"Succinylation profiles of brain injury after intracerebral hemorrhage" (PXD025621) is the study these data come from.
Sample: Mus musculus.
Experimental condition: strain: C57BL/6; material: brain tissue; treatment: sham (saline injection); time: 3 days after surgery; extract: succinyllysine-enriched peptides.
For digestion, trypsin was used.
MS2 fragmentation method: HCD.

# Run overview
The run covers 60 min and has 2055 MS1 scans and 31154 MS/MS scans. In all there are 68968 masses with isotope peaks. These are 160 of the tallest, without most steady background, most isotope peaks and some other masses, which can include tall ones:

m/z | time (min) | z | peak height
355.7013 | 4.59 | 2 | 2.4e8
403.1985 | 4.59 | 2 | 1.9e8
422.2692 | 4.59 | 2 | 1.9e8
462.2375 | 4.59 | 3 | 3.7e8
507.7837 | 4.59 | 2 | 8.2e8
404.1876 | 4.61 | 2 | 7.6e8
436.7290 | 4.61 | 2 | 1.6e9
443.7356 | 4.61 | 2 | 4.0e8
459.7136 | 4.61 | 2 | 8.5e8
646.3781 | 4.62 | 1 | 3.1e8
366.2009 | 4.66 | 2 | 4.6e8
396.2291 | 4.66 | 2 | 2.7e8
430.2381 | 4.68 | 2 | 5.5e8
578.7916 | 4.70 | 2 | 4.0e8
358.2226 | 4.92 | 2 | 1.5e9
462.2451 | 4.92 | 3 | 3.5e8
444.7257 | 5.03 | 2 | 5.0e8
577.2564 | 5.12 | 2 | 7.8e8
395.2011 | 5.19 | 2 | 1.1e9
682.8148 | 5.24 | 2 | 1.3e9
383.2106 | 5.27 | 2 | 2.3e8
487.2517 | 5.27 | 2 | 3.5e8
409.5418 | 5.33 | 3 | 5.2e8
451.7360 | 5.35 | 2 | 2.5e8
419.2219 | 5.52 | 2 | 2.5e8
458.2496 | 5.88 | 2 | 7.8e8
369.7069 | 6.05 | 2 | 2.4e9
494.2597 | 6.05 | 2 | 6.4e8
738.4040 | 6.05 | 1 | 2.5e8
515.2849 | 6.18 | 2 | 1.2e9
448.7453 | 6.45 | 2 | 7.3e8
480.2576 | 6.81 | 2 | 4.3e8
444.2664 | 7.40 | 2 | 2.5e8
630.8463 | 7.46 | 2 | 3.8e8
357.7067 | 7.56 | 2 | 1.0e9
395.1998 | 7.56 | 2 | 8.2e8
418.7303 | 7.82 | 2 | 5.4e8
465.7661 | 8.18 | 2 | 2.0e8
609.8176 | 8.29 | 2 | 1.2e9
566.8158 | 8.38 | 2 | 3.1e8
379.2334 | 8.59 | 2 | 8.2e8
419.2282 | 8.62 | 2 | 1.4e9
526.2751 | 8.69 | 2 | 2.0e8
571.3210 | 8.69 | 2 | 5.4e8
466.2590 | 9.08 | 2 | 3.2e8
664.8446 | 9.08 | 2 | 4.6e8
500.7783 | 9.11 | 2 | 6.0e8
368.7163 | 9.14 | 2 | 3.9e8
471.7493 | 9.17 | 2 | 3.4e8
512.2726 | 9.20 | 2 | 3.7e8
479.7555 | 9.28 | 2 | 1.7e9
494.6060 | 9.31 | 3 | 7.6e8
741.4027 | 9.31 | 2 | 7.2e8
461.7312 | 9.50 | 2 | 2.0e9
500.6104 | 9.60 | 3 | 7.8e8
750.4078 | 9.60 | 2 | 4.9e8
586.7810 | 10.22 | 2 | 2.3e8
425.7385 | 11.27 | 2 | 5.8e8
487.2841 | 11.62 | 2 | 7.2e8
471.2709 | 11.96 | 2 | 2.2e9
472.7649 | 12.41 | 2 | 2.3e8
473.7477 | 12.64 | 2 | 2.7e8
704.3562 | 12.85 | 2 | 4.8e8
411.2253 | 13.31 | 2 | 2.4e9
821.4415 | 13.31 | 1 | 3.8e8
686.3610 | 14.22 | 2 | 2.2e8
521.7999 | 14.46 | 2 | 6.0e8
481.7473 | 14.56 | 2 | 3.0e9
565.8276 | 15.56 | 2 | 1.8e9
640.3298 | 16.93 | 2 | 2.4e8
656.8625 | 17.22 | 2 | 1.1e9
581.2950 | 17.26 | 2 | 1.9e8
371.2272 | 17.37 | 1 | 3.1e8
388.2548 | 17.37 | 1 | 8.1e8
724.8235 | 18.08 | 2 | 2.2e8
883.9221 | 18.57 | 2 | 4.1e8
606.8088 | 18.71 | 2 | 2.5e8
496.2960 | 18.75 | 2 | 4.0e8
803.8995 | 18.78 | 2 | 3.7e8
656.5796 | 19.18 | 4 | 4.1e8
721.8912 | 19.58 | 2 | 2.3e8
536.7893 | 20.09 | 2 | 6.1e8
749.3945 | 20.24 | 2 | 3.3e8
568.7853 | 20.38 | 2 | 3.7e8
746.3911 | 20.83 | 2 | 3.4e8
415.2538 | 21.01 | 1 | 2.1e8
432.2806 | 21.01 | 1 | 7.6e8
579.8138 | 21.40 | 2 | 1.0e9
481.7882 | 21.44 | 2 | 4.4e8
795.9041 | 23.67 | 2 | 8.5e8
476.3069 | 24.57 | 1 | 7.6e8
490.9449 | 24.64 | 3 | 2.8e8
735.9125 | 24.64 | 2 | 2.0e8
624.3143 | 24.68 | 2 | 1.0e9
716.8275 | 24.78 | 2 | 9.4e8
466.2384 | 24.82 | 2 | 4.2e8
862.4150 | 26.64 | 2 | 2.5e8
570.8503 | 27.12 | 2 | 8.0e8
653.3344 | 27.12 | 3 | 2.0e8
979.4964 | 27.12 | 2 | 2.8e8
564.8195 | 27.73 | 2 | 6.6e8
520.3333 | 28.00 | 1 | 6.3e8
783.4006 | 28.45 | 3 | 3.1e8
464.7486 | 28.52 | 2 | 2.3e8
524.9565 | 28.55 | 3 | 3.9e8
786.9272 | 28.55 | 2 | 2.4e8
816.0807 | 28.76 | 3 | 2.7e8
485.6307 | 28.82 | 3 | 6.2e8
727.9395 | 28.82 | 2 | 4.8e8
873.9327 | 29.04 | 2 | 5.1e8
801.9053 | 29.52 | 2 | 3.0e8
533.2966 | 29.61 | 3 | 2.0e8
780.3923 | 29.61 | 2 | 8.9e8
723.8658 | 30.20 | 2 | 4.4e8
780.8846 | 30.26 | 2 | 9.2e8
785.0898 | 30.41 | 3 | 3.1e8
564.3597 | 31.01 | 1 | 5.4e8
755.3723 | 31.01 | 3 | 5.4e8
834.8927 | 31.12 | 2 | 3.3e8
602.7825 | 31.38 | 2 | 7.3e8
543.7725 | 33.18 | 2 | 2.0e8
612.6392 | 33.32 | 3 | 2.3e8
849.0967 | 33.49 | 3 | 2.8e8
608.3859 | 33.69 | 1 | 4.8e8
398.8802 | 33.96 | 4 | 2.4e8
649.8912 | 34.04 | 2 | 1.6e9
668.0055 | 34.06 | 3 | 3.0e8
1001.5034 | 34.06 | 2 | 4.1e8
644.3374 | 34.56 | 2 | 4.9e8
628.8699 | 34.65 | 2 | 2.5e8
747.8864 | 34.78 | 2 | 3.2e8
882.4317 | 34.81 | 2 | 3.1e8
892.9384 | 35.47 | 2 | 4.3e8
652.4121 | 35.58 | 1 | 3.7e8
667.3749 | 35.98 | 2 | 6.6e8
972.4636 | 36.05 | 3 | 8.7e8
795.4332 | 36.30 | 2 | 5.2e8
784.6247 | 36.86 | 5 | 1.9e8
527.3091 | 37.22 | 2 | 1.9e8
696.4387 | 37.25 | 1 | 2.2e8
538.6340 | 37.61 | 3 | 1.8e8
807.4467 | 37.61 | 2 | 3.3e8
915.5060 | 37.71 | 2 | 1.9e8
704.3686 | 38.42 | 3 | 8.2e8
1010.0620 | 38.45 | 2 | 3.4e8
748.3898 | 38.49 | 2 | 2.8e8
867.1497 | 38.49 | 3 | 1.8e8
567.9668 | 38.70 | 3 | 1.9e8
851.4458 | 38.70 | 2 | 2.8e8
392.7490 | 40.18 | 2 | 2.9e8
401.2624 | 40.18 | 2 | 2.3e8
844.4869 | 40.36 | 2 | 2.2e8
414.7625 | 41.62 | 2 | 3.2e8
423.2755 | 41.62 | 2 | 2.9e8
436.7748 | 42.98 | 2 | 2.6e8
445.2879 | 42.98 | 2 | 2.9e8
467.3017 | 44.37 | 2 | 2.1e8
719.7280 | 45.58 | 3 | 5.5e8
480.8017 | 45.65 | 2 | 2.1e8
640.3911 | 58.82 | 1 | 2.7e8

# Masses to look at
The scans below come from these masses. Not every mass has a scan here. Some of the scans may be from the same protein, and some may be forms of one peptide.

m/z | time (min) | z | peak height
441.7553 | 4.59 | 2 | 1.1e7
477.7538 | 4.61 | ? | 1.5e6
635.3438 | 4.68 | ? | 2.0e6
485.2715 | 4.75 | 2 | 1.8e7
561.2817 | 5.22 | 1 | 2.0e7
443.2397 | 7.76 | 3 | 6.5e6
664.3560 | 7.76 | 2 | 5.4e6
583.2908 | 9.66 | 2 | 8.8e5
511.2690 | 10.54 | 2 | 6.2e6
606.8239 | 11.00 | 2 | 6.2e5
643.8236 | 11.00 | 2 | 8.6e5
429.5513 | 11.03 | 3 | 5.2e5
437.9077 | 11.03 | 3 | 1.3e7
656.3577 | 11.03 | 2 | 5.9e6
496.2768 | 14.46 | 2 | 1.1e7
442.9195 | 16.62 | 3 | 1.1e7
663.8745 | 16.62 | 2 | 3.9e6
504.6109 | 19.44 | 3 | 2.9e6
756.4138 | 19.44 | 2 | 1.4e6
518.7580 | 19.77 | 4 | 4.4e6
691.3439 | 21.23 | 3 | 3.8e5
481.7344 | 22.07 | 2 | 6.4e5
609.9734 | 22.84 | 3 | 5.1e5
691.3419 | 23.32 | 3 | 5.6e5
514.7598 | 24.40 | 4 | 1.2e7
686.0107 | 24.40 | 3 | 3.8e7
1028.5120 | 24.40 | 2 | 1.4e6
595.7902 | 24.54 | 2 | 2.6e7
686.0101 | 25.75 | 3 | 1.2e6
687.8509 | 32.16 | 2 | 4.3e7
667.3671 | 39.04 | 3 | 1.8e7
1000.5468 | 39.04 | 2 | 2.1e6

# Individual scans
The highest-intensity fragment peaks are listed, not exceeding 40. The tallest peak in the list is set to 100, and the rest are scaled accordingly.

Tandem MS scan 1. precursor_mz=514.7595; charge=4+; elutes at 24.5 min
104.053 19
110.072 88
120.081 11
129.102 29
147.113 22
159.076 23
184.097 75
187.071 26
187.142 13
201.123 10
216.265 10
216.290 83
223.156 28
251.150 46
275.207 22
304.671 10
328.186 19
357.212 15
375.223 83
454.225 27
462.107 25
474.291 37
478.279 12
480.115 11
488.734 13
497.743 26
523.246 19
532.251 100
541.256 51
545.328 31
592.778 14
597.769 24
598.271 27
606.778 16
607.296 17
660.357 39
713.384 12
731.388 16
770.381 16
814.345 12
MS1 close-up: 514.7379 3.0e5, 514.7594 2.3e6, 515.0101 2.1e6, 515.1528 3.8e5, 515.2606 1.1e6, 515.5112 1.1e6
Matched peaks:
b9-18^2 532.251
imm H 110.072
y2 375.223
b9^2 541.256
b2 251.150
y5 660.357
y3 474.291
y4 545.328
y1-18 129.102
a2 223.156
b7^2 454.225
b10-18^2+i 598.271
internal-AD 187.071
b8^2 497.743
b10-18^2 597.769
internal-AD-28 159.076
y1 147.113
internal-VK[+100.0160] 328.186
imm M 104.053
y6 731.388
b6 770.381
b10^2 606.778
y2-18 357.212
b8-18^2 488.734
b4 478.279
y6-18 713.384
Sequences that fit:
* HLNLEYHSSMIADAVK[+100.0160]K: very strong
Protein: Isocitrate dehydrogenase [NAD] subunit, mitochondrial (Idh3b, Q91VA7)

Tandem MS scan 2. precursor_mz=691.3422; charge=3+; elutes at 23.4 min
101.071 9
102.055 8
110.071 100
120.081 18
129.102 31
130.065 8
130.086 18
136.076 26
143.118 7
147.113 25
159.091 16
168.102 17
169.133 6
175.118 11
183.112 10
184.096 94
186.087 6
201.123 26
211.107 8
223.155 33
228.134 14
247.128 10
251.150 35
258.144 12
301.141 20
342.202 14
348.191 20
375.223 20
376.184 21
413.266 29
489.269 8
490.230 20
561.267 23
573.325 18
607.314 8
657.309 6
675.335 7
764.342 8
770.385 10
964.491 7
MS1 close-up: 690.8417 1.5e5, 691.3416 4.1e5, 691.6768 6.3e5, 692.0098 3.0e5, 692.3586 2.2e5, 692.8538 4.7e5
Against scan 1, the neutral mass is about 16.00 Da heavier. Recurring here: that scan's b2, b6, y1 and y2.
Matched peaks:
imm H 110.071
b2 251.150
a2 223.155
y1-18 129.102
imm Y 136.076
y1 147.113
y2 375.223
y1-17 130.086
b6 770.385
b5 607.314
b13^2 764.342
imm E 102.055
Sequences that fit:
* HLNLEYHSSM[+15.9949]IADAVK[+100.0160]K: strong
Protein: Isocitrate dehydrogenase [NAD] subunit, mitochondrial (Idh3b, Q91VA7)

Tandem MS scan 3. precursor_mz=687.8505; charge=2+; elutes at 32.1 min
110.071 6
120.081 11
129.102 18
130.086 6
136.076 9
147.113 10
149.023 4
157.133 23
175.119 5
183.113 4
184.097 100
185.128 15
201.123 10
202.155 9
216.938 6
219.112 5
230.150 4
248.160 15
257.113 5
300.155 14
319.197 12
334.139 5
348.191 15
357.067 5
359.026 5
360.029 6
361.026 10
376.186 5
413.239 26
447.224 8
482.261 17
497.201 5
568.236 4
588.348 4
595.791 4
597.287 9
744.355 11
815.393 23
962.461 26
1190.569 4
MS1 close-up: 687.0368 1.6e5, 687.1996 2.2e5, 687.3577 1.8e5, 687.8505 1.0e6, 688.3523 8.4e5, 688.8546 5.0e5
Matched peaks:
b3 413.239
y8 962.461
y7 815.393
a2 157.133
y1-18 129.102
y4 482.261
b2 185.128
internal-K[+100.0160]F-28 348.191
y2 248.160
internal-AK[+100.0160] 300.155
y3 319.197
imm F 120.081
y6 744.355
y1 147.113
imm Y 136.076
y5 597.287
b7^2 447.224
y1-17 130.086
internal-FA 219.112
internal-K[+100.0160]F 376.186
internal-AFD 334.139
internal-AFDY 497.201
y9 1190.569
y9^2 595.791
y2-18 230.150
Sequences that fit:
* IAK[+100.0160]FAFDYATK: very strong
Protein: Isocitrate dehydrogenase [NAD] subunit, mitochondrial (Idh3b, Q91VA7)

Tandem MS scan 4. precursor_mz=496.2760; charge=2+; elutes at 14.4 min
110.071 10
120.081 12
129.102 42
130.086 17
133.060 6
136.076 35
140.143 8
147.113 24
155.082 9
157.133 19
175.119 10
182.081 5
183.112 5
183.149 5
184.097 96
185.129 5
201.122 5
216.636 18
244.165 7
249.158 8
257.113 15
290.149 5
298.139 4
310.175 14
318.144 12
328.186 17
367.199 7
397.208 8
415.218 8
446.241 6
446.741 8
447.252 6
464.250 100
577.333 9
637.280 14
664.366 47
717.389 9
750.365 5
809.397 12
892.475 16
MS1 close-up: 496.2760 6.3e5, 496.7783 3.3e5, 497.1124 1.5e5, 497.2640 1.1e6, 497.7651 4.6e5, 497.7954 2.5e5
Matched peaks:
y4 464.250
y6 664.366
y1-18 129.102
imm Y 136.076
y1 147.113
y1-17 130.086
b2 328.186
y7 892.475
y2 310.175
internal-PGY 318.144
internal-PG 155.082
y5 577.333
y7^2 446.741
b3 415.218
b3-18 397.208
y3 367.199
y4-18 446.241
internal-SL-18 183.112
internal-SL 201.122
Sequences that fit:
* VK[+100.0160]SLPGYK: strong
Protein: Isocitrate dehydrogenase [NAD] subunit, mitochondrial (Idh3b, Q91VA7)

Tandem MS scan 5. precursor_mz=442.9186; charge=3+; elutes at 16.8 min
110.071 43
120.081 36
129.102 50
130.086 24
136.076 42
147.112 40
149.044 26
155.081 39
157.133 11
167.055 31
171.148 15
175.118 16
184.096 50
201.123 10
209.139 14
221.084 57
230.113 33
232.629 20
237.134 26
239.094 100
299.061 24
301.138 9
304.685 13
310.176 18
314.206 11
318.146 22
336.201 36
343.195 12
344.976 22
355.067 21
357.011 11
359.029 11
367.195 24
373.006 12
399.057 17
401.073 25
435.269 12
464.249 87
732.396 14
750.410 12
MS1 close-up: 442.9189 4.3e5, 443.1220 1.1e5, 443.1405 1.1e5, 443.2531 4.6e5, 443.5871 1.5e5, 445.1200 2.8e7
Against scan 4, the neutral mass is about 335.20 Da heavier. Shared peaks include scan 4's y1, y2, y3 and y4. Shifted by that mass: that scan's b3 to 750.410 (b6 here).
Matched peaks:
y4 464.249
y1-18 129.102
imm H 110.071
imm Y 136.076
y1 147.112
b3 336.201
y1-17 130.086
y3 367.195
internal-PGY 318.146
y4^2 232.629
y2 310.176
a2 171.148
b6-18 732.396
b4 435.269
b6 750.410
Sequences that fit:
* VVHVK[+100.0160]SLPGYK: strong
Protein: Isocitrate dehydrogenase [NAD] subunit, mitochondrial (Idh3b, Q91VA7)

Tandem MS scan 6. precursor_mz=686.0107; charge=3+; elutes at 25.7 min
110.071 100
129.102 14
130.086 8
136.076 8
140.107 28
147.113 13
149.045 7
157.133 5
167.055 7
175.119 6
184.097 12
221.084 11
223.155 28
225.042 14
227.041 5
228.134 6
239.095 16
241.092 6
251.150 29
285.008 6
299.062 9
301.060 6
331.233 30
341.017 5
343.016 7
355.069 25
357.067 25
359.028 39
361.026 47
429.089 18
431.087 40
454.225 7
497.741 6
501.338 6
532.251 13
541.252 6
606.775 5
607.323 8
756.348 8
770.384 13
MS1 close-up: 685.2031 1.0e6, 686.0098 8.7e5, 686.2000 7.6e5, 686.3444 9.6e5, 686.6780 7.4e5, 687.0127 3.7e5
Same neutral mass as scan 1, in a different charge state. Shared peaks include that scan's b2, b6, b7^2, b8^2, b9^2, b10^2 and y1.
Matched peaks:
imm H 110.071
b2 251.150
a2 223.155
y1-18 129.102
b9-18^2 532.251
y1 147.113
b6 770.384
imm Y 136.076
y1-17 130.086
b13^2 756.348
b5 607.323
b7^2 454.225
b9^2 541.252
b8^2 497.741
b10^2 606.775
Sequences that fit:
* HLNLEYHSSMIADAVK[+100.0160]K: very strong
Protein: Isocitrate dehydrogenase [NAD] subunit, mitochondrial (Idh3b, Q91VA7)

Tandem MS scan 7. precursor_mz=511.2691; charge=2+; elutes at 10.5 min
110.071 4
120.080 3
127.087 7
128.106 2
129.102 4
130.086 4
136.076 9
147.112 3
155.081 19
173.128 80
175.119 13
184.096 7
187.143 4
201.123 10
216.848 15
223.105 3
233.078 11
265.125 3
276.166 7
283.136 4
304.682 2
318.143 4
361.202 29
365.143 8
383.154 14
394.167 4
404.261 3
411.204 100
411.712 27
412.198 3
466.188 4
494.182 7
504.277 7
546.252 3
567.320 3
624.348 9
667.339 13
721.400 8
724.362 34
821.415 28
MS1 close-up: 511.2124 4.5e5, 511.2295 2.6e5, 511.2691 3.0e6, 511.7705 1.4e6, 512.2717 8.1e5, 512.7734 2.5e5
Matched peaks:
a2 173.128
y5 724.362
y6 821.415
internal-PG 155.081
y1 175.119
y4 667.339
b2 201.123
imm Y 136.076
y3 504.277
y2 276.166
internal-PG-28 127.087
internal-PGY 318.143
internal-PGYK[+100.0160] 546.252
Sequences that fit:
* SLPGYK[+100.0160]TR: very strong
Protein: Isocitrate dehydrogenase [NAD] subunit, mitochondrial (Idh3b, Q91VA7)

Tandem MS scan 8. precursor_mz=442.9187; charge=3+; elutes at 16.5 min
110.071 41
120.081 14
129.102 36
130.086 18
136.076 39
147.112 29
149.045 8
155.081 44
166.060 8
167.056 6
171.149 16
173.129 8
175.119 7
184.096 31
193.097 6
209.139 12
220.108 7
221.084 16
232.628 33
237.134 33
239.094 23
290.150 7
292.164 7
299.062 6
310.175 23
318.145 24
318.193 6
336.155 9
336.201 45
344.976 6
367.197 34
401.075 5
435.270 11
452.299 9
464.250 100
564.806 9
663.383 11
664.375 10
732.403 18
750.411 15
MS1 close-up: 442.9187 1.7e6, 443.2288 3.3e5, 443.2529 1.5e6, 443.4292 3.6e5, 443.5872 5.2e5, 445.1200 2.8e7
Same precursor as scan 5 and at about the same time. The peaks in common include that scan's b3, b4, b6, y1, y2, y3, y4 and y4^2.
Matched peaks:
y4 464.250
b3 336.201
internal-PG 155.081
imm H 110.071
imm Y 136.076
y1-18 129.102
y3 367.197
internal-VH 237.134
y4^2 232.628
y1 147.112
internal-PGY 318.145
y2 310.175
y1-17 130.086
b6-18 732.403
a2 171.149
b6 750.411
internal-VH-28 209.139
b4 435.270
b5 663.383
y9^2 564.806
y2-18 292.164
b3-18 318.193
Sequences that fit:
* VVHVK[+100.0160]SLPGYK: strong
Protein: Isocitrate dehydrogenase [NAD] subunit, mitochondrial (Idh3b, Q91VA7)

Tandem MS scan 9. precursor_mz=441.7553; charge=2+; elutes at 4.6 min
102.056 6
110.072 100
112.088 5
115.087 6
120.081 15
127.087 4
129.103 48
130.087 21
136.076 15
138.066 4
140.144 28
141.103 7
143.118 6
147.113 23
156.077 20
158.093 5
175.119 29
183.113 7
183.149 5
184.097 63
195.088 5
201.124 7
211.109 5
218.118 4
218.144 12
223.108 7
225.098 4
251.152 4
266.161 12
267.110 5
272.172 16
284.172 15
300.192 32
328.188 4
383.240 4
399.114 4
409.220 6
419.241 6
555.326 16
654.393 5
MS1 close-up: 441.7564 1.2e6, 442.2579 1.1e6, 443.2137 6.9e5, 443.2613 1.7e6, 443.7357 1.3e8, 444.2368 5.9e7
Matched peaks:
imm H 110.072
y1-18 129.103
a2 300.192
y1 147.113
y1-17 130.087
y5 555.326
y2 284.172
y2-18 266.161
a1 201.124
internal-TAVH 409.220
y6 654.393
b2 328.188
y3 383.240
Sequences that fit:
* K[+100.0160]VTAVHK: very strong
Protein: Isocitrate dehydrogenase [NAD] subunit, mitochondrial (Idh3b, Q91VA7)

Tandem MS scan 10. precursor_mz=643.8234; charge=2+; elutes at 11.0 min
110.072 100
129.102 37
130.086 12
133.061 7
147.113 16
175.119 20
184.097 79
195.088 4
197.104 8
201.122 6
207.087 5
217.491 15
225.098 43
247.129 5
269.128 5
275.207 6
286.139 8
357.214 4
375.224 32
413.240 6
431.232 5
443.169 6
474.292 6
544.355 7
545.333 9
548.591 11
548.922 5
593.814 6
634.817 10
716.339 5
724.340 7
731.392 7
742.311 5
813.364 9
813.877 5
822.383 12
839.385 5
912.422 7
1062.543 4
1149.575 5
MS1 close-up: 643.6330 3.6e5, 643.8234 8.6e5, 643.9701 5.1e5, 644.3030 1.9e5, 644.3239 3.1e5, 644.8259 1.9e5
Against scan 1, this peptide measures about 769.38 Da lighter. Recurring here: that scan's y1, y2, y3, y4 and y6.
Matched peaks:
imm H 110.072
b2 225.098
y1-18 129.102
y2 375.224
y1 147.113
y1-17 130.086
prec-18^2 634.817
y4 545.333
b8 813.364
internal-DAV 286.139
a2 197.104
b9 912.422
y6 731.392
b4 443.169
y3 474.292
b7 742.311
b2-18 207.087
y10 1149.575
y9 1062.543
y2-18 357.214
Sequences that fit:
* HSSMIADAVK[+100.0160]K: strong
Protein: Isocitrate dehydrogenase [NAD] subunit, mitochondrial (Idh3b, Q91VA7)

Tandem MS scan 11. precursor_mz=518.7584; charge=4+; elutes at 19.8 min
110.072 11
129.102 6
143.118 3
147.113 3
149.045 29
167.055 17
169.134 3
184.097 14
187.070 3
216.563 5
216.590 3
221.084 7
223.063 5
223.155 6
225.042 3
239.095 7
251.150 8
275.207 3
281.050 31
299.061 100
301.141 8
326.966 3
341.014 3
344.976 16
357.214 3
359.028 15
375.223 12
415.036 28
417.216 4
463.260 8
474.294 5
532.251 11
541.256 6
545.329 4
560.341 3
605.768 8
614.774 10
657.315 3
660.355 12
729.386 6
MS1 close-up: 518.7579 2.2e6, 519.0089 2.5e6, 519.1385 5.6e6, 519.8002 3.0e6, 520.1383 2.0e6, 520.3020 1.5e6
The same neutral mass as scan 2, at another charge, but 4 min earlier. Recurring here: that scan's b2, y1 and y2.
Matched peaks:
y2 375.223
y5 660.355
imm H 110.072
y13^3 532.251
b10^2 614.774
b10-18^2 605.768
b2 251.150
a2 223.155
b9^2 541.256
y1-18 129.102
y3 474.294
y4 545.329
y2-18 357.214
y1 147.113
Sequences that fit:
* HLNLEYHSSM[+15.9949]IADAVK[+100.0160]K: very strong
Protein: Isocitrate dehydrogenase [NAD] subunit, mitochondrial (Idh3b, Q91VA7)

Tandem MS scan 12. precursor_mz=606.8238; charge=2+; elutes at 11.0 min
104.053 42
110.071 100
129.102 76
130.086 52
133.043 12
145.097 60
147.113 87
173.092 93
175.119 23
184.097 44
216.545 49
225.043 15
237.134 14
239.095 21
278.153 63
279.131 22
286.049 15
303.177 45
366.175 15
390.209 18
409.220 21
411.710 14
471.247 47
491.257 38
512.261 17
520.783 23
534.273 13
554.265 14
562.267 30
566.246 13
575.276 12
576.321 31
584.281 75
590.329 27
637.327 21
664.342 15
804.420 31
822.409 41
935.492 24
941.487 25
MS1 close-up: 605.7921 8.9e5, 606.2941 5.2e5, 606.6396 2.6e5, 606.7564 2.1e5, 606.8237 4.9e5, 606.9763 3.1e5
Matched peaks:
imm H 110.071
b2 173.092
y1 147.113
y1-18 129.102
y2 278.153
a2 145.097
y1-17 130.086
y7^2 471.247
imm M 104.053
b7 822.409
y6 804.420
y5 576.321
y7 941.487
b8 935.492
y8^2 520.783
b4 409.220
b5 637.327
y8-17^2 512.261
internal-HK[+100.0160] 366.175
b7^2 411.710
internal-VH 237.134
Sequences that fit:
* TAVHK[+100.0160]ANIMK: strong
Protein: Isocitrate dehydrogenase [NAD] subunit, mitochondrial (Idh3b, Q91VA7)

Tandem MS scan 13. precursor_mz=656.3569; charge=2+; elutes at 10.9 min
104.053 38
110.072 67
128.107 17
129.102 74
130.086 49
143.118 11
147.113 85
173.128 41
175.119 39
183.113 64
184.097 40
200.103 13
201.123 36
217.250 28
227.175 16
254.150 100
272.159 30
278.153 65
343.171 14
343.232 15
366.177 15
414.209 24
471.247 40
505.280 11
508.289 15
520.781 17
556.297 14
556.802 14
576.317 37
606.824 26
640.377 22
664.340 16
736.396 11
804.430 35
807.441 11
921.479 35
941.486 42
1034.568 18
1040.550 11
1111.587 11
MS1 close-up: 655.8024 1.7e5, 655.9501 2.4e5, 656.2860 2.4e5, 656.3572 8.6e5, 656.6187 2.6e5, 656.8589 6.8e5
Against scan 12, the neutral mass is about 99.07 Da heavier. Shared peaks include scan 12's y1, y2, y5, y6, y7, y7^2 and y8^2. Moved by the same mass: that scan's b2 to 272.159 (b3 here), b4 to 508.289 (b5 here), b5 to 736.396 (b6 here), b7 to 921.479 (b8 here), b8 to 1034.568 (b9 here).
Matched peaks:
b3-18 254.150
y1 147.113
y1-18 129.102
imm H 110.072
y2 278.153
b2-18 183.113
y1-17 130.086
y7 941.486
a2 173.128
y7^2 471.247
imm M 104.053
y5 576.317
b2 201.123
b8 921.479
y6 804.430
b3 272.159
y10^2 606.824
b9 1034.568
y8^2 520.781
internal-HK[+100.0160] 366.177
b5 508.289
y9^2+i 556.802
y9^2 556.297
y4 505.280
y9 1111.587
y8 1040.550
b6 736.396
b7 807.441
Sequences that fit:
* VTAVHK[+100.0160]ANIMK: very strong
Protein: Isocitrate dehydrogenase [NAD] subunit, mitochondrial (Idh3b, Q91VA7)

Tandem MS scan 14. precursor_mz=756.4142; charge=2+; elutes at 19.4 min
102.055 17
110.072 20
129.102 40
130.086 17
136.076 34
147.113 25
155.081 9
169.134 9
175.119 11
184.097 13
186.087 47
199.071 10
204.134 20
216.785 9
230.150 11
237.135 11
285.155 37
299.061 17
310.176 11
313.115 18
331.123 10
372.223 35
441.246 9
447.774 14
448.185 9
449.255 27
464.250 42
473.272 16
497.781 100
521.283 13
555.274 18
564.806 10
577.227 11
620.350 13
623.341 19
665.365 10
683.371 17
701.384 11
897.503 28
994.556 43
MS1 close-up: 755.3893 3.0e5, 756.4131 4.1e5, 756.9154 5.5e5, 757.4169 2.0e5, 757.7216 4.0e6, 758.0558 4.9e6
Compared with scan 8, this peptide measures about 185.08 Da heavier. Shared peaks include that scan's y1, y2, y4 and y9^2. Moved by the same mass: scan 8's b3 to 521.283 (b5 here), b4 to 620.350 (b6 here).
Matched peaks:
b2 186.087
y4 464.250
y1-18 129.102
b3 285.155
imm Y 136.076
y1 147.113
imm H 110.072
y1-17 130.086
b6 620.350
b5 521.283
y2 310.176
y9^2 564.806
Sequences that fit:
* ANVVHVK[+100.0160]SLPGYK: strong
Protein: Isocitrate dehydrogenase [NAD] subunit, mitochondrial (Idh3b, Q91VA7)

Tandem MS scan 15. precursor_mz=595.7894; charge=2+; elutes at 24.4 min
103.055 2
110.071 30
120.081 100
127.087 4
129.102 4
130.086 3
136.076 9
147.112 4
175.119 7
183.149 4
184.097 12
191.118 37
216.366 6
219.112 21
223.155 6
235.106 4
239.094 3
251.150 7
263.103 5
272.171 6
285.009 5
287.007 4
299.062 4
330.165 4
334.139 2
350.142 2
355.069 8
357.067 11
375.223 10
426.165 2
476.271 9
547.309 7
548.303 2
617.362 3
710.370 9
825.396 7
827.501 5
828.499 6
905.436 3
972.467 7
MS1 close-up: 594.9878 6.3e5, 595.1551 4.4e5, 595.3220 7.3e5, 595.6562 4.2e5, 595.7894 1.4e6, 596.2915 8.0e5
Matched peaks:
imm F 120.081
a2 191.118
b2 219.112
y2 375.223
y3 476.271
y5 710.370
imm Y 136.076
y4 547.309
y6 825.396
y7 972.467
internal-FD 263.103
y1-18 129.102
internal-YA 235.106
internal-TK[+100.0160] 330.165
y1 147.112
y1-17 130.086
internal-AFD 334.139
internal-FDY 426.165
Sequences that fit:
* FAFDYATK[+100.0160]K: very strong
Protein: Isocitrate dehydrogenase [NAD] subunit, mitochondrial (Idh3b, Q91VA7)

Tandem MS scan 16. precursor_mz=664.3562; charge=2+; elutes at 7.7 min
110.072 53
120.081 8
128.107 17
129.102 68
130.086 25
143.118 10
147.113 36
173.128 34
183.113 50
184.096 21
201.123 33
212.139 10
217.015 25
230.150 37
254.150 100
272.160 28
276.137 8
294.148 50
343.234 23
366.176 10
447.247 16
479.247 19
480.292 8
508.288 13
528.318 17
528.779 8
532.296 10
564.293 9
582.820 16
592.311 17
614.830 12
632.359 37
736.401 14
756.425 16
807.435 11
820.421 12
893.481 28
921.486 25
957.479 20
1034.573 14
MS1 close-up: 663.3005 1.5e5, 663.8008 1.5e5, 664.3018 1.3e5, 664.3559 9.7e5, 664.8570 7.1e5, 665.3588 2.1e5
Relative to scan 13, this peptide measures about 16.00 Da heavier. Shared peaks include that scan's b2, b3, b5, b6, b7, b8, b9 and y1. Shifted by that mass, divided by the ion's charge: scan 13's y2 to 294.148, y5 to 592.311, y6 to 820.421, y7 to 957.479, y7^2 to 479.247.
Matched peaks:
b3-18 254.150
y1-18 129.102
imm H 110.072
y2 294.148
b2-18 183.113
prec-64^2 632.359
y2-64 230.150
y1 147.113
a2 173.128
b2 201.123
a8 893.481
b3 272.160
y1-17 130.086
b8 921.486
y3-64 343.234
y7 957.479
y7^2 479.247
y5 592.311
y7-64^2 447.247
y6-64 756.425
b6 736.401
b9 1034.573
b5 508.288
y6 820.421
b7 807.435
internal-HK[+100.0160] 366.176
y9-64^2 532.296
y9^2 564.293
y8^2 528.779
y2-18 276.137
a5 480.292
Sequences that fit:
* VTAVHK[+100.0160]ANIM[+15.9949]K: very strong
Protein: Isocitrate dehydrogenase [NAD] subunit, mitochondrial (Idh3b, Q91VA7)

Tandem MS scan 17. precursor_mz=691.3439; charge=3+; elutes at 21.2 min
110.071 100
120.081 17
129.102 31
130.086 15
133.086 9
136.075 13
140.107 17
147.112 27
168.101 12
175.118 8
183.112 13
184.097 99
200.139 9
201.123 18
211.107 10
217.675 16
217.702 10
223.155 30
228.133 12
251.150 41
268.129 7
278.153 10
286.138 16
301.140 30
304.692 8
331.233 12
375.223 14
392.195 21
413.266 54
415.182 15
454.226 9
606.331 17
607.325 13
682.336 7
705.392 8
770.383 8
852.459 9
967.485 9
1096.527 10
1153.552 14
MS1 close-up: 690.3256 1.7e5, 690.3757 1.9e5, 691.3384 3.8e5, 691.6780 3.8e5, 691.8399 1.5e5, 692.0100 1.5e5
Same precursor as scan 2, but 2 min earlier. Recurring here: that scan's b2, b5, b6, y1 and y2.
Matched peaks:
imm H 110.071
b2 251.150
y1-18 129.102
a2 223.155
y1 147.112
internal-DAV 286.138
y1-17 130.086
y2 375.223
imm Y 136.075
b5 607.325
b7^2 454.226
b6 770.383
Sequences that fit:
* HLNLEYHSSM[+15.9949]IADAVK[+100.0160]K: strong
Protein: Isocitrate dehydrogenase [NAD] subunit, mitochondrial (Idh3b, Q91VA7)

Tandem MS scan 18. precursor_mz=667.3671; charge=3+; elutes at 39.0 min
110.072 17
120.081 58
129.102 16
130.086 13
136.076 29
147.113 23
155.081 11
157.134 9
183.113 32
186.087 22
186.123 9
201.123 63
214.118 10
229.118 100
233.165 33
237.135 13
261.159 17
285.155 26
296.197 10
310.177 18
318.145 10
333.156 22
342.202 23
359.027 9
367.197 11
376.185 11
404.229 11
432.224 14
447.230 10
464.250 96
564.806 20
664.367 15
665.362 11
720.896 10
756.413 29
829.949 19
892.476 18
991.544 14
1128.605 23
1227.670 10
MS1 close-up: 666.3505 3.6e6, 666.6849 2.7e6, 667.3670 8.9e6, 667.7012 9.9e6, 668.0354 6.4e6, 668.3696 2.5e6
Compared with scan 14, this peptide measures about 488.27 Da heavier. Recurring here: that scan's y1, y2, y4 and y9^2.
Matched peaks:
b2 229.118
y4 464.250
a2 201.123
imm F 120.081
internal-LF-28 233.165
y13^2 756.413
imm Y 136.076
internal-ANV 285.155
y9 1128.605
b3 342.202
y1 147.113
internal-AN 186.087
internal-FAN 333.156
y9^2 564.806
y14^2 829.949
y2 310.177
y7 892.476
imm H 110.072
internal-LF 261.159
y1-18 129.102
y6 664.367
y8 991.544
internal-FANV 432.224
internal-VH 237.135
y1-17 130.086
internal-PG 155.081
y3 367.197
internal-DLF 376.185
internal-PGY 318.145
internal-NV 214.118
y12^2 720.896
y10 1227.670
internal-NV-28 186.123
Sequences that fit:
* LDLFANVVHVK[+100.0160]SLPGYK: very strong
Protein: Isocitrate dehydrogenase [NAD] subunit, mitochondrial (Idh3b, Q91VA7)

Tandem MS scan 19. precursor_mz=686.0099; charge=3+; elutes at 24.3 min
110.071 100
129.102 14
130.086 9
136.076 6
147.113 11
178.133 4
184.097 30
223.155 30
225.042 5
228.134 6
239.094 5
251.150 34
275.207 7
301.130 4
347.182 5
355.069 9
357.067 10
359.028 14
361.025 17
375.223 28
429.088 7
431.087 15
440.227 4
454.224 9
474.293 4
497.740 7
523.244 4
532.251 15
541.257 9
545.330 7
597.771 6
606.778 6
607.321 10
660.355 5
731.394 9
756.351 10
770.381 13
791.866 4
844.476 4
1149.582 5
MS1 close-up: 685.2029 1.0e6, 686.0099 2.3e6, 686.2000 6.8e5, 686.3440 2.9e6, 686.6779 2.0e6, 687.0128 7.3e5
The same neutral mass as scan 1, at another charge and at about the same time. Shared peaks include that scan's b9^2, b10^2, y1, y2, y3, y4, y5 and y6.
Matched peaks:
imm H 110.071
b2 251.150
a2 223.155
y2 375.223
b9-18^2 532.251
y1-18 129.102
b6 770.381
y1 147.113
b13^2 756.351
b5 607.321
y6 731.394
b9^2 541.257
y1-17 130.086
b7^2 454.224
y4 545.330
b8^2 497.740
b10-18^2 597.771
internal-LN 228.134
b10^2 606.778
imm Y 136.076
y10 1149.582
b3-18 347.182
y5 660.355
y7 844.476
y3 474.293
b14^2 791.866
internal-YH 301.130
Sequences that fit:
* HLNLEYHSSMIADAVK[+100.0160]K: very strong
Protein: Isocitrate dehydrogenase [NAD] subunit, mitochondrial (Idh3b, Q91VA7)

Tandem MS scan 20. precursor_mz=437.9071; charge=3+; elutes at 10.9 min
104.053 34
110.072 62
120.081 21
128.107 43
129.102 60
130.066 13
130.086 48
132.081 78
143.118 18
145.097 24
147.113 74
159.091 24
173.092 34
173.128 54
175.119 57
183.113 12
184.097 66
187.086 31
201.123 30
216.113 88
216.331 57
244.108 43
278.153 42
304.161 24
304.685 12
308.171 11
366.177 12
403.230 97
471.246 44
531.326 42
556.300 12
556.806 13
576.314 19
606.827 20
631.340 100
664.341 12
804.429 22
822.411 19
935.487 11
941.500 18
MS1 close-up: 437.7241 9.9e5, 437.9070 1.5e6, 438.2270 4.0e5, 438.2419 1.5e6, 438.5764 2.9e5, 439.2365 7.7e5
The same neutral mass as scan 13, at another charge and at about the same time. Recurring here: that scan's b2, y1, y2, y5, y6, y7^2, y9^2 and y10^2.
Matched peaks:
y1 147.113
imm H 110.072
y1-18 129.102
a2 173.128
y1-17 130.086
y7^2 471.246
y2 278.153
imm M 104.053
b2 201.123
y6 804.429
y10^2 606.827
y5 576.314
y9^2+i 556.806
b2-18 183.113
y9^2 556.300
internal-AVH 308.171
Sequences that fit:
* VTAVHK[+100.0160]ANIMK: very strong
Protein: Isocitrate dehydrogenase [NAD] subunit, mitochondrial (Idh3b, Q91VA7)

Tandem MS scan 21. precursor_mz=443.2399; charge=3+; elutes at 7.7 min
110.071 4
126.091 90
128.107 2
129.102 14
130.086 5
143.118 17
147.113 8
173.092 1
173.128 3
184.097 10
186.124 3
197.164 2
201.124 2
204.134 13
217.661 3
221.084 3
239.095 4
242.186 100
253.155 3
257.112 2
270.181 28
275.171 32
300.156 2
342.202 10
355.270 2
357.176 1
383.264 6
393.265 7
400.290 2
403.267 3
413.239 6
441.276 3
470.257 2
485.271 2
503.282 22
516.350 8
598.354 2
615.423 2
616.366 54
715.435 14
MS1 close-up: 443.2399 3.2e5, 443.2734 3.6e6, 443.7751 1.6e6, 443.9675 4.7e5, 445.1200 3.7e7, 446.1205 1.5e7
Matched peaks:
y1-18 129.102
y1 147.113
y1-17 130.086
imm H 110.071
a2 173.128
b2 201.124
Sequences that fit:
* VTAVHK[+100.0160]ANIM[+15.9949]K: weak
Protein: Isocitrate dehydrogenase [NAD] subunit, mitochondrial (Idh3b, Q91VA7), if the peptide is right

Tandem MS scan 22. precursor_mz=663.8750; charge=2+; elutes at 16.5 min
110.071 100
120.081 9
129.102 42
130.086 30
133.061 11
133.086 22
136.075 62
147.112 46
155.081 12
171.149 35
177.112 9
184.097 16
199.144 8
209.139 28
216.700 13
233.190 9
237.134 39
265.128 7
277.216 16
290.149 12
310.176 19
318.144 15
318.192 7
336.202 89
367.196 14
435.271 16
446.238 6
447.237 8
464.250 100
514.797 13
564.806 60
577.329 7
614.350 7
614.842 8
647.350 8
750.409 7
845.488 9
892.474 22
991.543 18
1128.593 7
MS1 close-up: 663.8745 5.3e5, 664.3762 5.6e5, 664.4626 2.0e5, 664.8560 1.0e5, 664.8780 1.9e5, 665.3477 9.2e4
Same neutral mass as scan 8, at another charge and at about the same time. Recurring here: scan 8's b3, b4, b6, y1, y2, y3, y4 and y9^2.
Matched peaks:
imm H 110.071
y4 464.250
b3 336.202
imm Y 136.075
y9^2 564.806
y1 147.112
y1-18 129.102
internal-VH 237.134
a2 171.149
y1-17 130.086
internal-VH-28 209.139
y7 892.474
y2 310.176
y8 991.543
b4 435.271
internal-PGY 318.144
y3 367.196
internal-PG 155.081
b7-18 845.488
b2 199.144
y9 1128.593
b3-18 318.192
y5 577.329
b6 750.409
y4-18 446.238
Sequences that fit:
* VVHVK[+100.0160]SLPGYK: strong
Protein: Isocitrate dehydrogenase [NAD] subunit, mitochondrial (Idh3b, Q91VA7)

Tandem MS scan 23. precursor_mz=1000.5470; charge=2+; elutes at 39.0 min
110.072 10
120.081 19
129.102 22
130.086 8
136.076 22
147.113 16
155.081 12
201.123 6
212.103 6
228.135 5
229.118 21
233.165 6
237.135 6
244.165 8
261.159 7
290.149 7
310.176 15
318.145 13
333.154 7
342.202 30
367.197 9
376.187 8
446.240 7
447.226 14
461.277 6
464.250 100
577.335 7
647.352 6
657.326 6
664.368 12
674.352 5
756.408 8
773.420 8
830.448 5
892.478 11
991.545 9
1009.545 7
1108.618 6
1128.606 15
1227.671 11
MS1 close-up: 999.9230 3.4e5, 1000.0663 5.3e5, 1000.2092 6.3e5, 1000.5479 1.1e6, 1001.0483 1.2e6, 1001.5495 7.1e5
The same neutral mass as scan 18, at another charge and at about the same time. The peaks in common include scan 18's y3, y4, y6, y7, y8, y9, y10 and y13^2.
Matched peaks:
y4 464.250
b3 342.202
y1-18 129.102
imm Y 136.076
b2 229.118
imm F 120.081
y1 147.113
y2 310.176
y9 1128.606
y4-17 447.226
internal-PGY 318.145
internal-PG 155.081
y6 664.368
y7 892.478
y10 1227.671
imm H 110.072
y3 367.197
y8 991.545
y1-17 130.086
internal-DLF 376.187
b7 773.420
y13^2 756.408
y4-18 446.240
y5 577.335
b9 1009.545
internal-LF 261.159
internal-FAN 333.154
internal-LF-28 233.165
a2 201.123
b10 1108.618
b6-17 657.326
internal-VH 237.135
b6 674.352
Sequences that fit:
* LDLFANVVHVK[+100.0160]SLPGYK: very strong
Protein: Isocitrate dehydrogenase [NAD] subunit, mitochondrial (Idh3b, Q91VA7)

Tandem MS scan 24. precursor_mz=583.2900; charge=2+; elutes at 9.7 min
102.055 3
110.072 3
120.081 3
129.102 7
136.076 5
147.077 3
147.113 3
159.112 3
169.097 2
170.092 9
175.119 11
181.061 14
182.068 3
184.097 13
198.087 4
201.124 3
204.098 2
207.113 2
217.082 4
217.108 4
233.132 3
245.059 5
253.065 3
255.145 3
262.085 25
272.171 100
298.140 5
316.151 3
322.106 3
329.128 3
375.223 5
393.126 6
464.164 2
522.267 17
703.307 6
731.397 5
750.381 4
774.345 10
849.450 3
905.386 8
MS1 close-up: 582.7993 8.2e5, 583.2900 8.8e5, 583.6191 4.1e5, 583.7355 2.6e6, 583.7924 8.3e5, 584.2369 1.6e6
Matched peaks:
y1-18 129.102
y2 375.223
y6 731.397
b3 322.106
y1 147.113
a2 147.077
Sequences that fit:
* SSM[+15.9949]IADAVK[+100.0160]K: weak
Protein: Isocitrate dehydrogenase [NAD] subunit, mitochondrial (Idh3b, Q91VA7), if the peptide is right

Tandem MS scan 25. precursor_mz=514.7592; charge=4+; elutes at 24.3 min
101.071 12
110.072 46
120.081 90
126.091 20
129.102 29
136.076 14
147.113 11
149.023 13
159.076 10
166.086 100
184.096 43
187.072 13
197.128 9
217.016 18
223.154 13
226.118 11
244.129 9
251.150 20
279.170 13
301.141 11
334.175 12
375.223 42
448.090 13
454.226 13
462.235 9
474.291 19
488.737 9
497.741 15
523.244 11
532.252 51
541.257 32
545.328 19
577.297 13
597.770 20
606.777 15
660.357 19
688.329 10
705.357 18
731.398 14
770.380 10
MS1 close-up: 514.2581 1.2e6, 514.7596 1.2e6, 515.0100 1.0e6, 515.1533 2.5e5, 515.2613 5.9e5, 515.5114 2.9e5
Same neutral mass as scan 19, in a different charge state and at about the same time. The peaks in common include that scan's b9^2, b10^2, y1, y2, y3, y4, y5 and y6.
Matched peaks:
b9-18^2 532.252
imm H 110.072
y2 375.223
b9^2 541.257
y1-18 129.102
b2 251.150
b10-18^2 597.770
y5 660.357
y3 474.291
y4 545.328
b10^2 606.777
b8^2 497.741
y6 731.398
imm Y 136.076
a2 223.154
internal-AD 187.072
b7^2 454.226
y1 147.113
b6 770.380
internal-AD-28 159.076
b8-18^2 488.737
Sequences that fit:
* HLNLEYHSSMIADAVK[+100.0160]K: very strong
Protein: Isocitrate dehydrogenase [NAD] subunit, mitochondrial (Idh3b, Q91VA7)

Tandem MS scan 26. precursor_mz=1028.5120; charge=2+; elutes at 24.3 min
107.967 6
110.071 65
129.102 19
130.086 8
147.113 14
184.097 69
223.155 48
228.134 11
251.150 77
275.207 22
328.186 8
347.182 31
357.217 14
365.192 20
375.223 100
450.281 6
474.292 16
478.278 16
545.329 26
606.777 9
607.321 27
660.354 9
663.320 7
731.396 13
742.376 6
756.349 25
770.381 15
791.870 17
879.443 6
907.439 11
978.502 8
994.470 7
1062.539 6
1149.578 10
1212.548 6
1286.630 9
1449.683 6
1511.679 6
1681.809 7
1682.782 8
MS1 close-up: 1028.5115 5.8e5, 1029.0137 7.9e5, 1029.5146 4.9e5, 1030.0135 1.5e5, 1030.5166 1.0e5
Same neutral mass as scan 1, at another charge and at about the same time. Shared peaks include scan 1's b6, b10^2, y1, y2, y3, y4, y5 and y6.
Matched peaks:
y2 375.223
b2 251.150
imm H 110.071
a2 223.155
b3-18 347.182
b5 607.321
y4 545.329
b13^2 756.349
b3 365.192
y1-18 129.102
b14^2 791.870
y3 474.292
b4 478.278
b6 770.381
y1 147.113
y6 731.396
b7 907.439
internal-LN 228.134
y10 1149.578
y5 660.354
b10^2 606.777
y11 1286.630
y1-17 130.086
internal-VK[+100.0160] 328.186
b11^2 663.320
b15 1681.809
b8 994.470
y9 1062.539
a4 450.281
b13 1511.679
y12 1449.683
a7 879.443
b10 1212.548
Sequences that fit:
* HLNLEYHSSMIADAVK[+100.0160]K: very strong
Protein: Isocitrate dehydrogenase [NAD] subunit, mitochondrial (Idh3b, Q91VA7)

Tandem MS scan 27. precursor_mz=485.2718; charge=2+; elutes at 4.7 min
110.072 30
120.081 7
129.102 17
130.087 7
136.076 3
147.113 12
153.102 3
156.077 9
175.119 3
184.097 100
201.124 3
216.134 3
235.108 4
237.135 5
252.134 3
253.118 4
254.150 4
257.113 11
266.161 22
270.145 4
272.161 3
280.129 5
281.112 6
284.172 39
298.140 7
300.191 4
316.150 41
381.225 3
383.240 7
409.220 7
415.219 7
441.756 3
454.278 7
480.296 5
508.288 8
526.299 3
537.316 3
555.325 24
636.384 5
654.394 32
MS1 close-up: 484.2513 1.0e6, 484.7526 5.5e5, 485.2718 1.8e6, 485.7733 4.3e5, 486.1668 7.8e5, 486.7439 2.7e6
Relative to scan 9, this peptide measures about 87.03 Da heavier. The peaks in common include scan 9's y1, y2, y3, y5 and y6. Moved by the same mass: that scan's b2 to 415.219 (b3 here).
Matched peaks:
b2 316.150
y2 284.172
y6 654.394
imm H 110.072
y5 555.325
y2-18 266.161
y1-18 129.102
y1 147.113
y1-17 130.087
internal-TAVH 409.220
y3 383.240
b2-18 298.140
b3 415.219
y4 454.278
internal-VH 237.135
y6-18 636.384
internal-VTA-18 254.150
y7^2 441.756
y5-18 537.316
internal-VTA 272.161
internal-VT 201.124
Sequences that fit:
* SK[+100.0160]VTAVHK: very strong
Protein: Isocitrate dehydrogenase [NAD] subunit, mitochondrial (Idh3b, Q91VA7)

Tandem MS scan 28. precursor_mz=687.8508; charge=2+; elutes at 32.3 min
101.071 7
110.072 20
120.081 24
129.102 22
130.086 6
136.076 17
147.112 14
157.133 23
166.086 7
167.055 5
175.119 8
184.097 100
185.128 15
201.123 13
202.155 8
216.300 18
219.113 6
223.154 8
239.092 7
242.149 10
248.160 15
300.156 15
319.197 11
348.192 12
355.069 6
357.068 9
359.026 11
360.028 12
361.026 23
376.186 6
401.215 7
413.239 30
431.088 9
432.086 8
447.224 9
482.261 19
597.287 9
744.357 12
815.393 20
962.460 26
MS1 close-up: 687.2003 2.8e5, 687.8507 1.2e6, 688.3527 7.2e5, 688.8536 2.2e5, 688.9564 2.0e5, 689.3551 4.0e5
Same precursor as scan 3 and at about the same time. The peaks in common include that scan's y1, y2, y3, y4, y5, y6, y7 and y8.
Matched peaks:
b3 413.239
y8 962.460
imm F 120.081
a2 157.133
y1-18 129.102
y7 815.393
y4 482.261
imm Y 136.076
b2 185.128
internal-AK[+100.0160] 300.156
y2 248.160
y1 147.112
y6 744.357
internal-K[+100.0160]F-28 348.192
y3 319.197
b7^2 447.224
y5 597.287
y1-17 130.086
internal-FA 219.113
internal-K[+100.0160]F 376.186
Sequences that fit:
* IAK[+100.0160]FAFDYATK: very strong
Protein: Isocitrate dehydrogenase [NAD] subunit, mitochondrial (Idh3b, Q91VA7)

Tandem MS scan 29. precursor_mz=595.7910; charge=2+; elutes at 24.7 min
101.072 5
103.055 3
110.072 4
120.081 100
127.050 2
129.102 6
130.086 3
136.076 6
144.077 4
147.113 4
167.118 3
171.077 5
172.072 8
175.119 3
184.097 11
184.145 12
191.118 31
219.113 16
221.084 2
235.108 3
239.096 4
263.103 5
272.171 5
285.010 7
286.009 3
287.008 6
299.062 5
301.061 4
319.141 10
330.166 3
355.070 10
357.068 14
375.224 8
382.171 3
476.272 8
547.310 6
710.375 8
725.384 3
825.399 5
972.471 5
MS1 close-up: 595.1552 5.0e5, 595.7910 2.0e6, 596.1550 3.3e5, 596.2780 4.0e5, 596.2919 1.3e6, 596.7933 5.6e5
The same precursor as scan 15 and at about the same time. Shared peaks include scan 15's b2, y1, y2, y3, y4, y5, y6 and y7.
Matched peaks:
imm F 120.081
a2 191.118
b2 219.113
y2 375.224
y3 476.272
y5 710.375
imm Y 136.076
y4 547.310
y1-18 129.102
y6 825.399
y7 972.471
internal-FD 263.103
y1 147.113
internal-YA 235.108
internal-TK[+100.0160] 330.166
y1-17 130.086
Sequences that fit:
* FAFDYATK[+100.0160]K: very strong
Protein: Isocitrate dehydrogenase [NAD] subunit, mitochondrial (Idh3b, Q91VA7)

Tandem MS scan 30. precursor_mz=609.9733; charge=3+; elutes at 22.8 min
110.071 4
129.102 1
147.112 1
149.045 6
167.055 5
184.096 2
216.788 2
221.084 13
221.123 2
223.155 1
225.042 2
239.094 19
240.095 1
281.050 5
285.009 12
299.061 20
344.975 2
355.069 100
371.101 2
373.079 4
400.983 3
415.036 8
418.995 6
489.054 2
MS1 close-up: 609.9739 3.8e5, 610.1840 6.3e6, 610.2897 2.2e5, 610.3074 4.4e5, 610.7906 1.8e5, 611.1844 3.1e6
Matched peaks:
imm H 110.071
y1 147.112
y1-18 129.102
a2 223.155
Sequences that fit:
* HLNLEYHSSMIADAVK: weak
Protein: Isocitrate dehydrogenase [NAD] subunit, mitochondrial (Idh3b, Q91VA7), if the peptide is right

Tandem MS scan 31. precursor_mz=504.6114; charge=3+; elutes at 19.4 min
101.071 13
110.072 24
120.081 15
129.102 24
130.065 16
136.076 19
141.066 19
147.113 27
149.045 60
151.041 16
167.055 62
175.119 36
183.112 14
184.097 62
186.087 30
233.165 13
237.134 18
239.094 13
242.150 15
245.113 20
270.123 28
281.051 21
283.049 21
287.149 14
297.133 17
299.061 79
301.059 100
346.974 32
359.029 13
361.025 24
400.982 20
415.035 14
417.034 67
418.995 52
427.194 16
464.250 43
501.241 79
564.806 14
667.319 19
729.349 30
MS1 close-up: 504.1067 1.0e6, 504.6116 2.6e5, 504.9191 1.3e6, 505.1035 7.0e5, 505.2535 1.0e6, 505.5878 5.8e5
Matched peaks:
y4 464.250
b2 186.087
y1 147.113
imm H 110.072
y1-18 129.102
imm Y 136.076
y9^2 564.806
Sequences that fit:
* ANVVHVK[+100.0160]SLPGYK: weak
Protein: Isocitrate dehydrogenase [NAD] subunit, mitochondrial (Idh3b, Q91VA7), if the peptide is right

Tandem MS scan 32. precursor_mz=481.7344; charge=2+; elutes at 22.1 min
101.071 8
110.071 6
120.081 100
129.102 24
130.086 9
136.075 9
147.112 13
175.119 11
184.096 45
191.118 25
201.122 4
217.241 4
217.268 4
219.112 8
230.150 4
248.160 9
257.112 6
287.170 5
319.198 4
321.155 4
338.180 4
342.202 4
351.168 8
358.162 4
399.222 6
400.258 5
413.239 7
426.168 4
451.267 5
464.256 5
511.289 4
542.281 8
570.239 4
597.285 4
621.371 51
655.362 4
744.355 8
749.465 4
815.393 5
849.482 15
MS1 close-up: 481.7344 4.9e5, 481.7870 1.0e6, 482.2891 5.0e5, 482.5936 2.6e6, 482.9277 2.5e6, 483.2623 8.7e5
Relative to scan 15, this peptide measures about 228.11 Da lighter. The peaks in common include that scan's b2 and y1. Moved by the same mass: scan 15's y3 to 248.160 (y2 here), y4 to 319.198 (y3 here), y6 to 597.285 (y5 here), y7 to 744.355 (y6 here).
Matched peaks:
imm F 120.081
a2 191.118
y1-18 129.102
y1 147.112
y1-17 130.086
y2 248.160
imm Y 136.075
b2 219.112
y6 744.355
y7 815.393
y2-18 230.150
y3 319.198
y5 597.285
internal-FDY 426.168
Sequences that fit:
* FAFDYATK: very strong
Protein: Isocitrate dehydrogenase [NAD] subunit, mitochondrial (Idh3b, Q91VA7)

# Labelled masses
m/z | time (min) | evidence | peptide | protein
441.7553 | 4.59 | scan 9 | K[+100.0160]VTAVHK | Idh3b
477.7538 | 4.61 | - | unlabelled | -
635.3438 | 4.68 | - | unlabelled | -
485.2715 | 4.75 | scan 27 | SK[+100.0160]VTAVHK | Idh3b
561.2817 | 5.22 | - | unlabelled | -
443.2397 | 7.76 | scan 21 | VTAVHK[+100.0160]ANIM[+15.9949]K (uncertain) | Idh3b, if the peptide is right
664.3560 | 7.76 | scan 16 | VTAVHK[+100.0160]ANIM[+15.9949]K | Idh3b
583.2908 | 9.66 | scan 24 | SSM[+15.9949]IADAVK[+100.0160]K (only a guess) | Idh3b, if the peptide is right
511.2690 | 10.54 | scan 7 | SLPGYK[+100.0160]TR | Idh3b
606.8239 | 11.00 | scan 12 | TAVHK[+100.0160]ANIMK | Idh3b
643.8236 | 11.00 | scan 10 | HSSMIADAVK[+100.0160]K | Idh3b
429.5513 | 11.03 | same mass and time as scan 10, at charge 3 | HSSMIADAVK[+100.0160]K | Idh3b
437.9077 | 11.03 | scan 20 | VTAVHK[+100.0160]ANIMK | Idh3b
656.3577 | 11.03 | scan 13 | VTAVHK[+100.0160]ANIMK | Idh3b
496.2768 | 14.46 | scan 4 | VK[+100.0160]SLPGYK | Idh3b
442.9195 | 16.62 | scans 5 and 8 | VVHVK[+100.0160]SLPGYK | Idh3b
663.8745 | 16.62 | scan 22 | VVHVK[+100.0160]SLPGYK | Idh3b
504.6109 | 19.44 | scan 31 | ANVVHVK[+100.0160]SLPGYK (only a guess) | Idh3b, if the peptide is right
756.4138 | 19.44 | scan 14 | ANVVHVK[+100.0160]SLPGYK | Idh3b
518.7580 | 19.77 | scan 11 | HLNLEYHSSM[+15.9949]IADAVK[+100.0160]K | Idh3b
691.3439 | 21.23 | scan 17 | HLNLEYHSSM[+15.9949]IADAVK[+100.0160]K | Idh3b
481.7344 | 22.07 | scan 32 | FAFDYATK | Idh3b
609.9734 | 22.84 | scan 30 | HLNLEYHSSMIADAVK (uncertain) | Idh3b, if the peptide is right
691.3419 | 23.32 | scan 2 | HLNLEYHSSM[+15.9949]IADAVK[+100.0160]K | Idh3b
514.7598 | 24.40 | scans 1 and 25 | HLNLEYHSSMIADAVK[+100.0160]K | Idh3b
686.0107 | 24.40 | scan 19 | HLNLEYHSSMIADAVK[+100.0160]K | Idh3b
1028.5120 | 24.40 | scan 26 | HLNLEYHSSMIADAVK[+100.0160]K | Idh3b
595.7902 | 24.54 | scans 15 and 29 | FAFDYATK[+100.0160]K | Idh3b
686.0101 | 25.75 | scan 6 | HLNLEYHSSMIADAVK[+100.0160]K | Idh3b
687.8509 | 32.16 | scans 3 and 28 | IAK[+100.0160]FAFDYATK | Idh3b
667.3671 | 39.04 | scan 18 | LDLFANVVHVK[+100.0160]SLPGYK | Idh3b
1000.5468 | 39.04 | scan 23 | LDLFANVVHVK[+100.0160]SLPGYK | Idh3b

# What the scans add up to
- Scans 1, 2, 3, 4, 5, 6, 7, 8, 9, 10, 11, 12, 13, 14, 15, 16, 17, 18, 19, 20, 22, 23, 25, 26, 27, 28, 29 and 32: 14 peptides of Isocitrate dehydrogenase [NAD] subunit, mitochondrial (Idh3b, Q91VA7). These scans cover residues 135-153, 196-207, 210-222 and 334-350 of its 384 residues. Scans 21, 24, 30 and 31 may belong here too.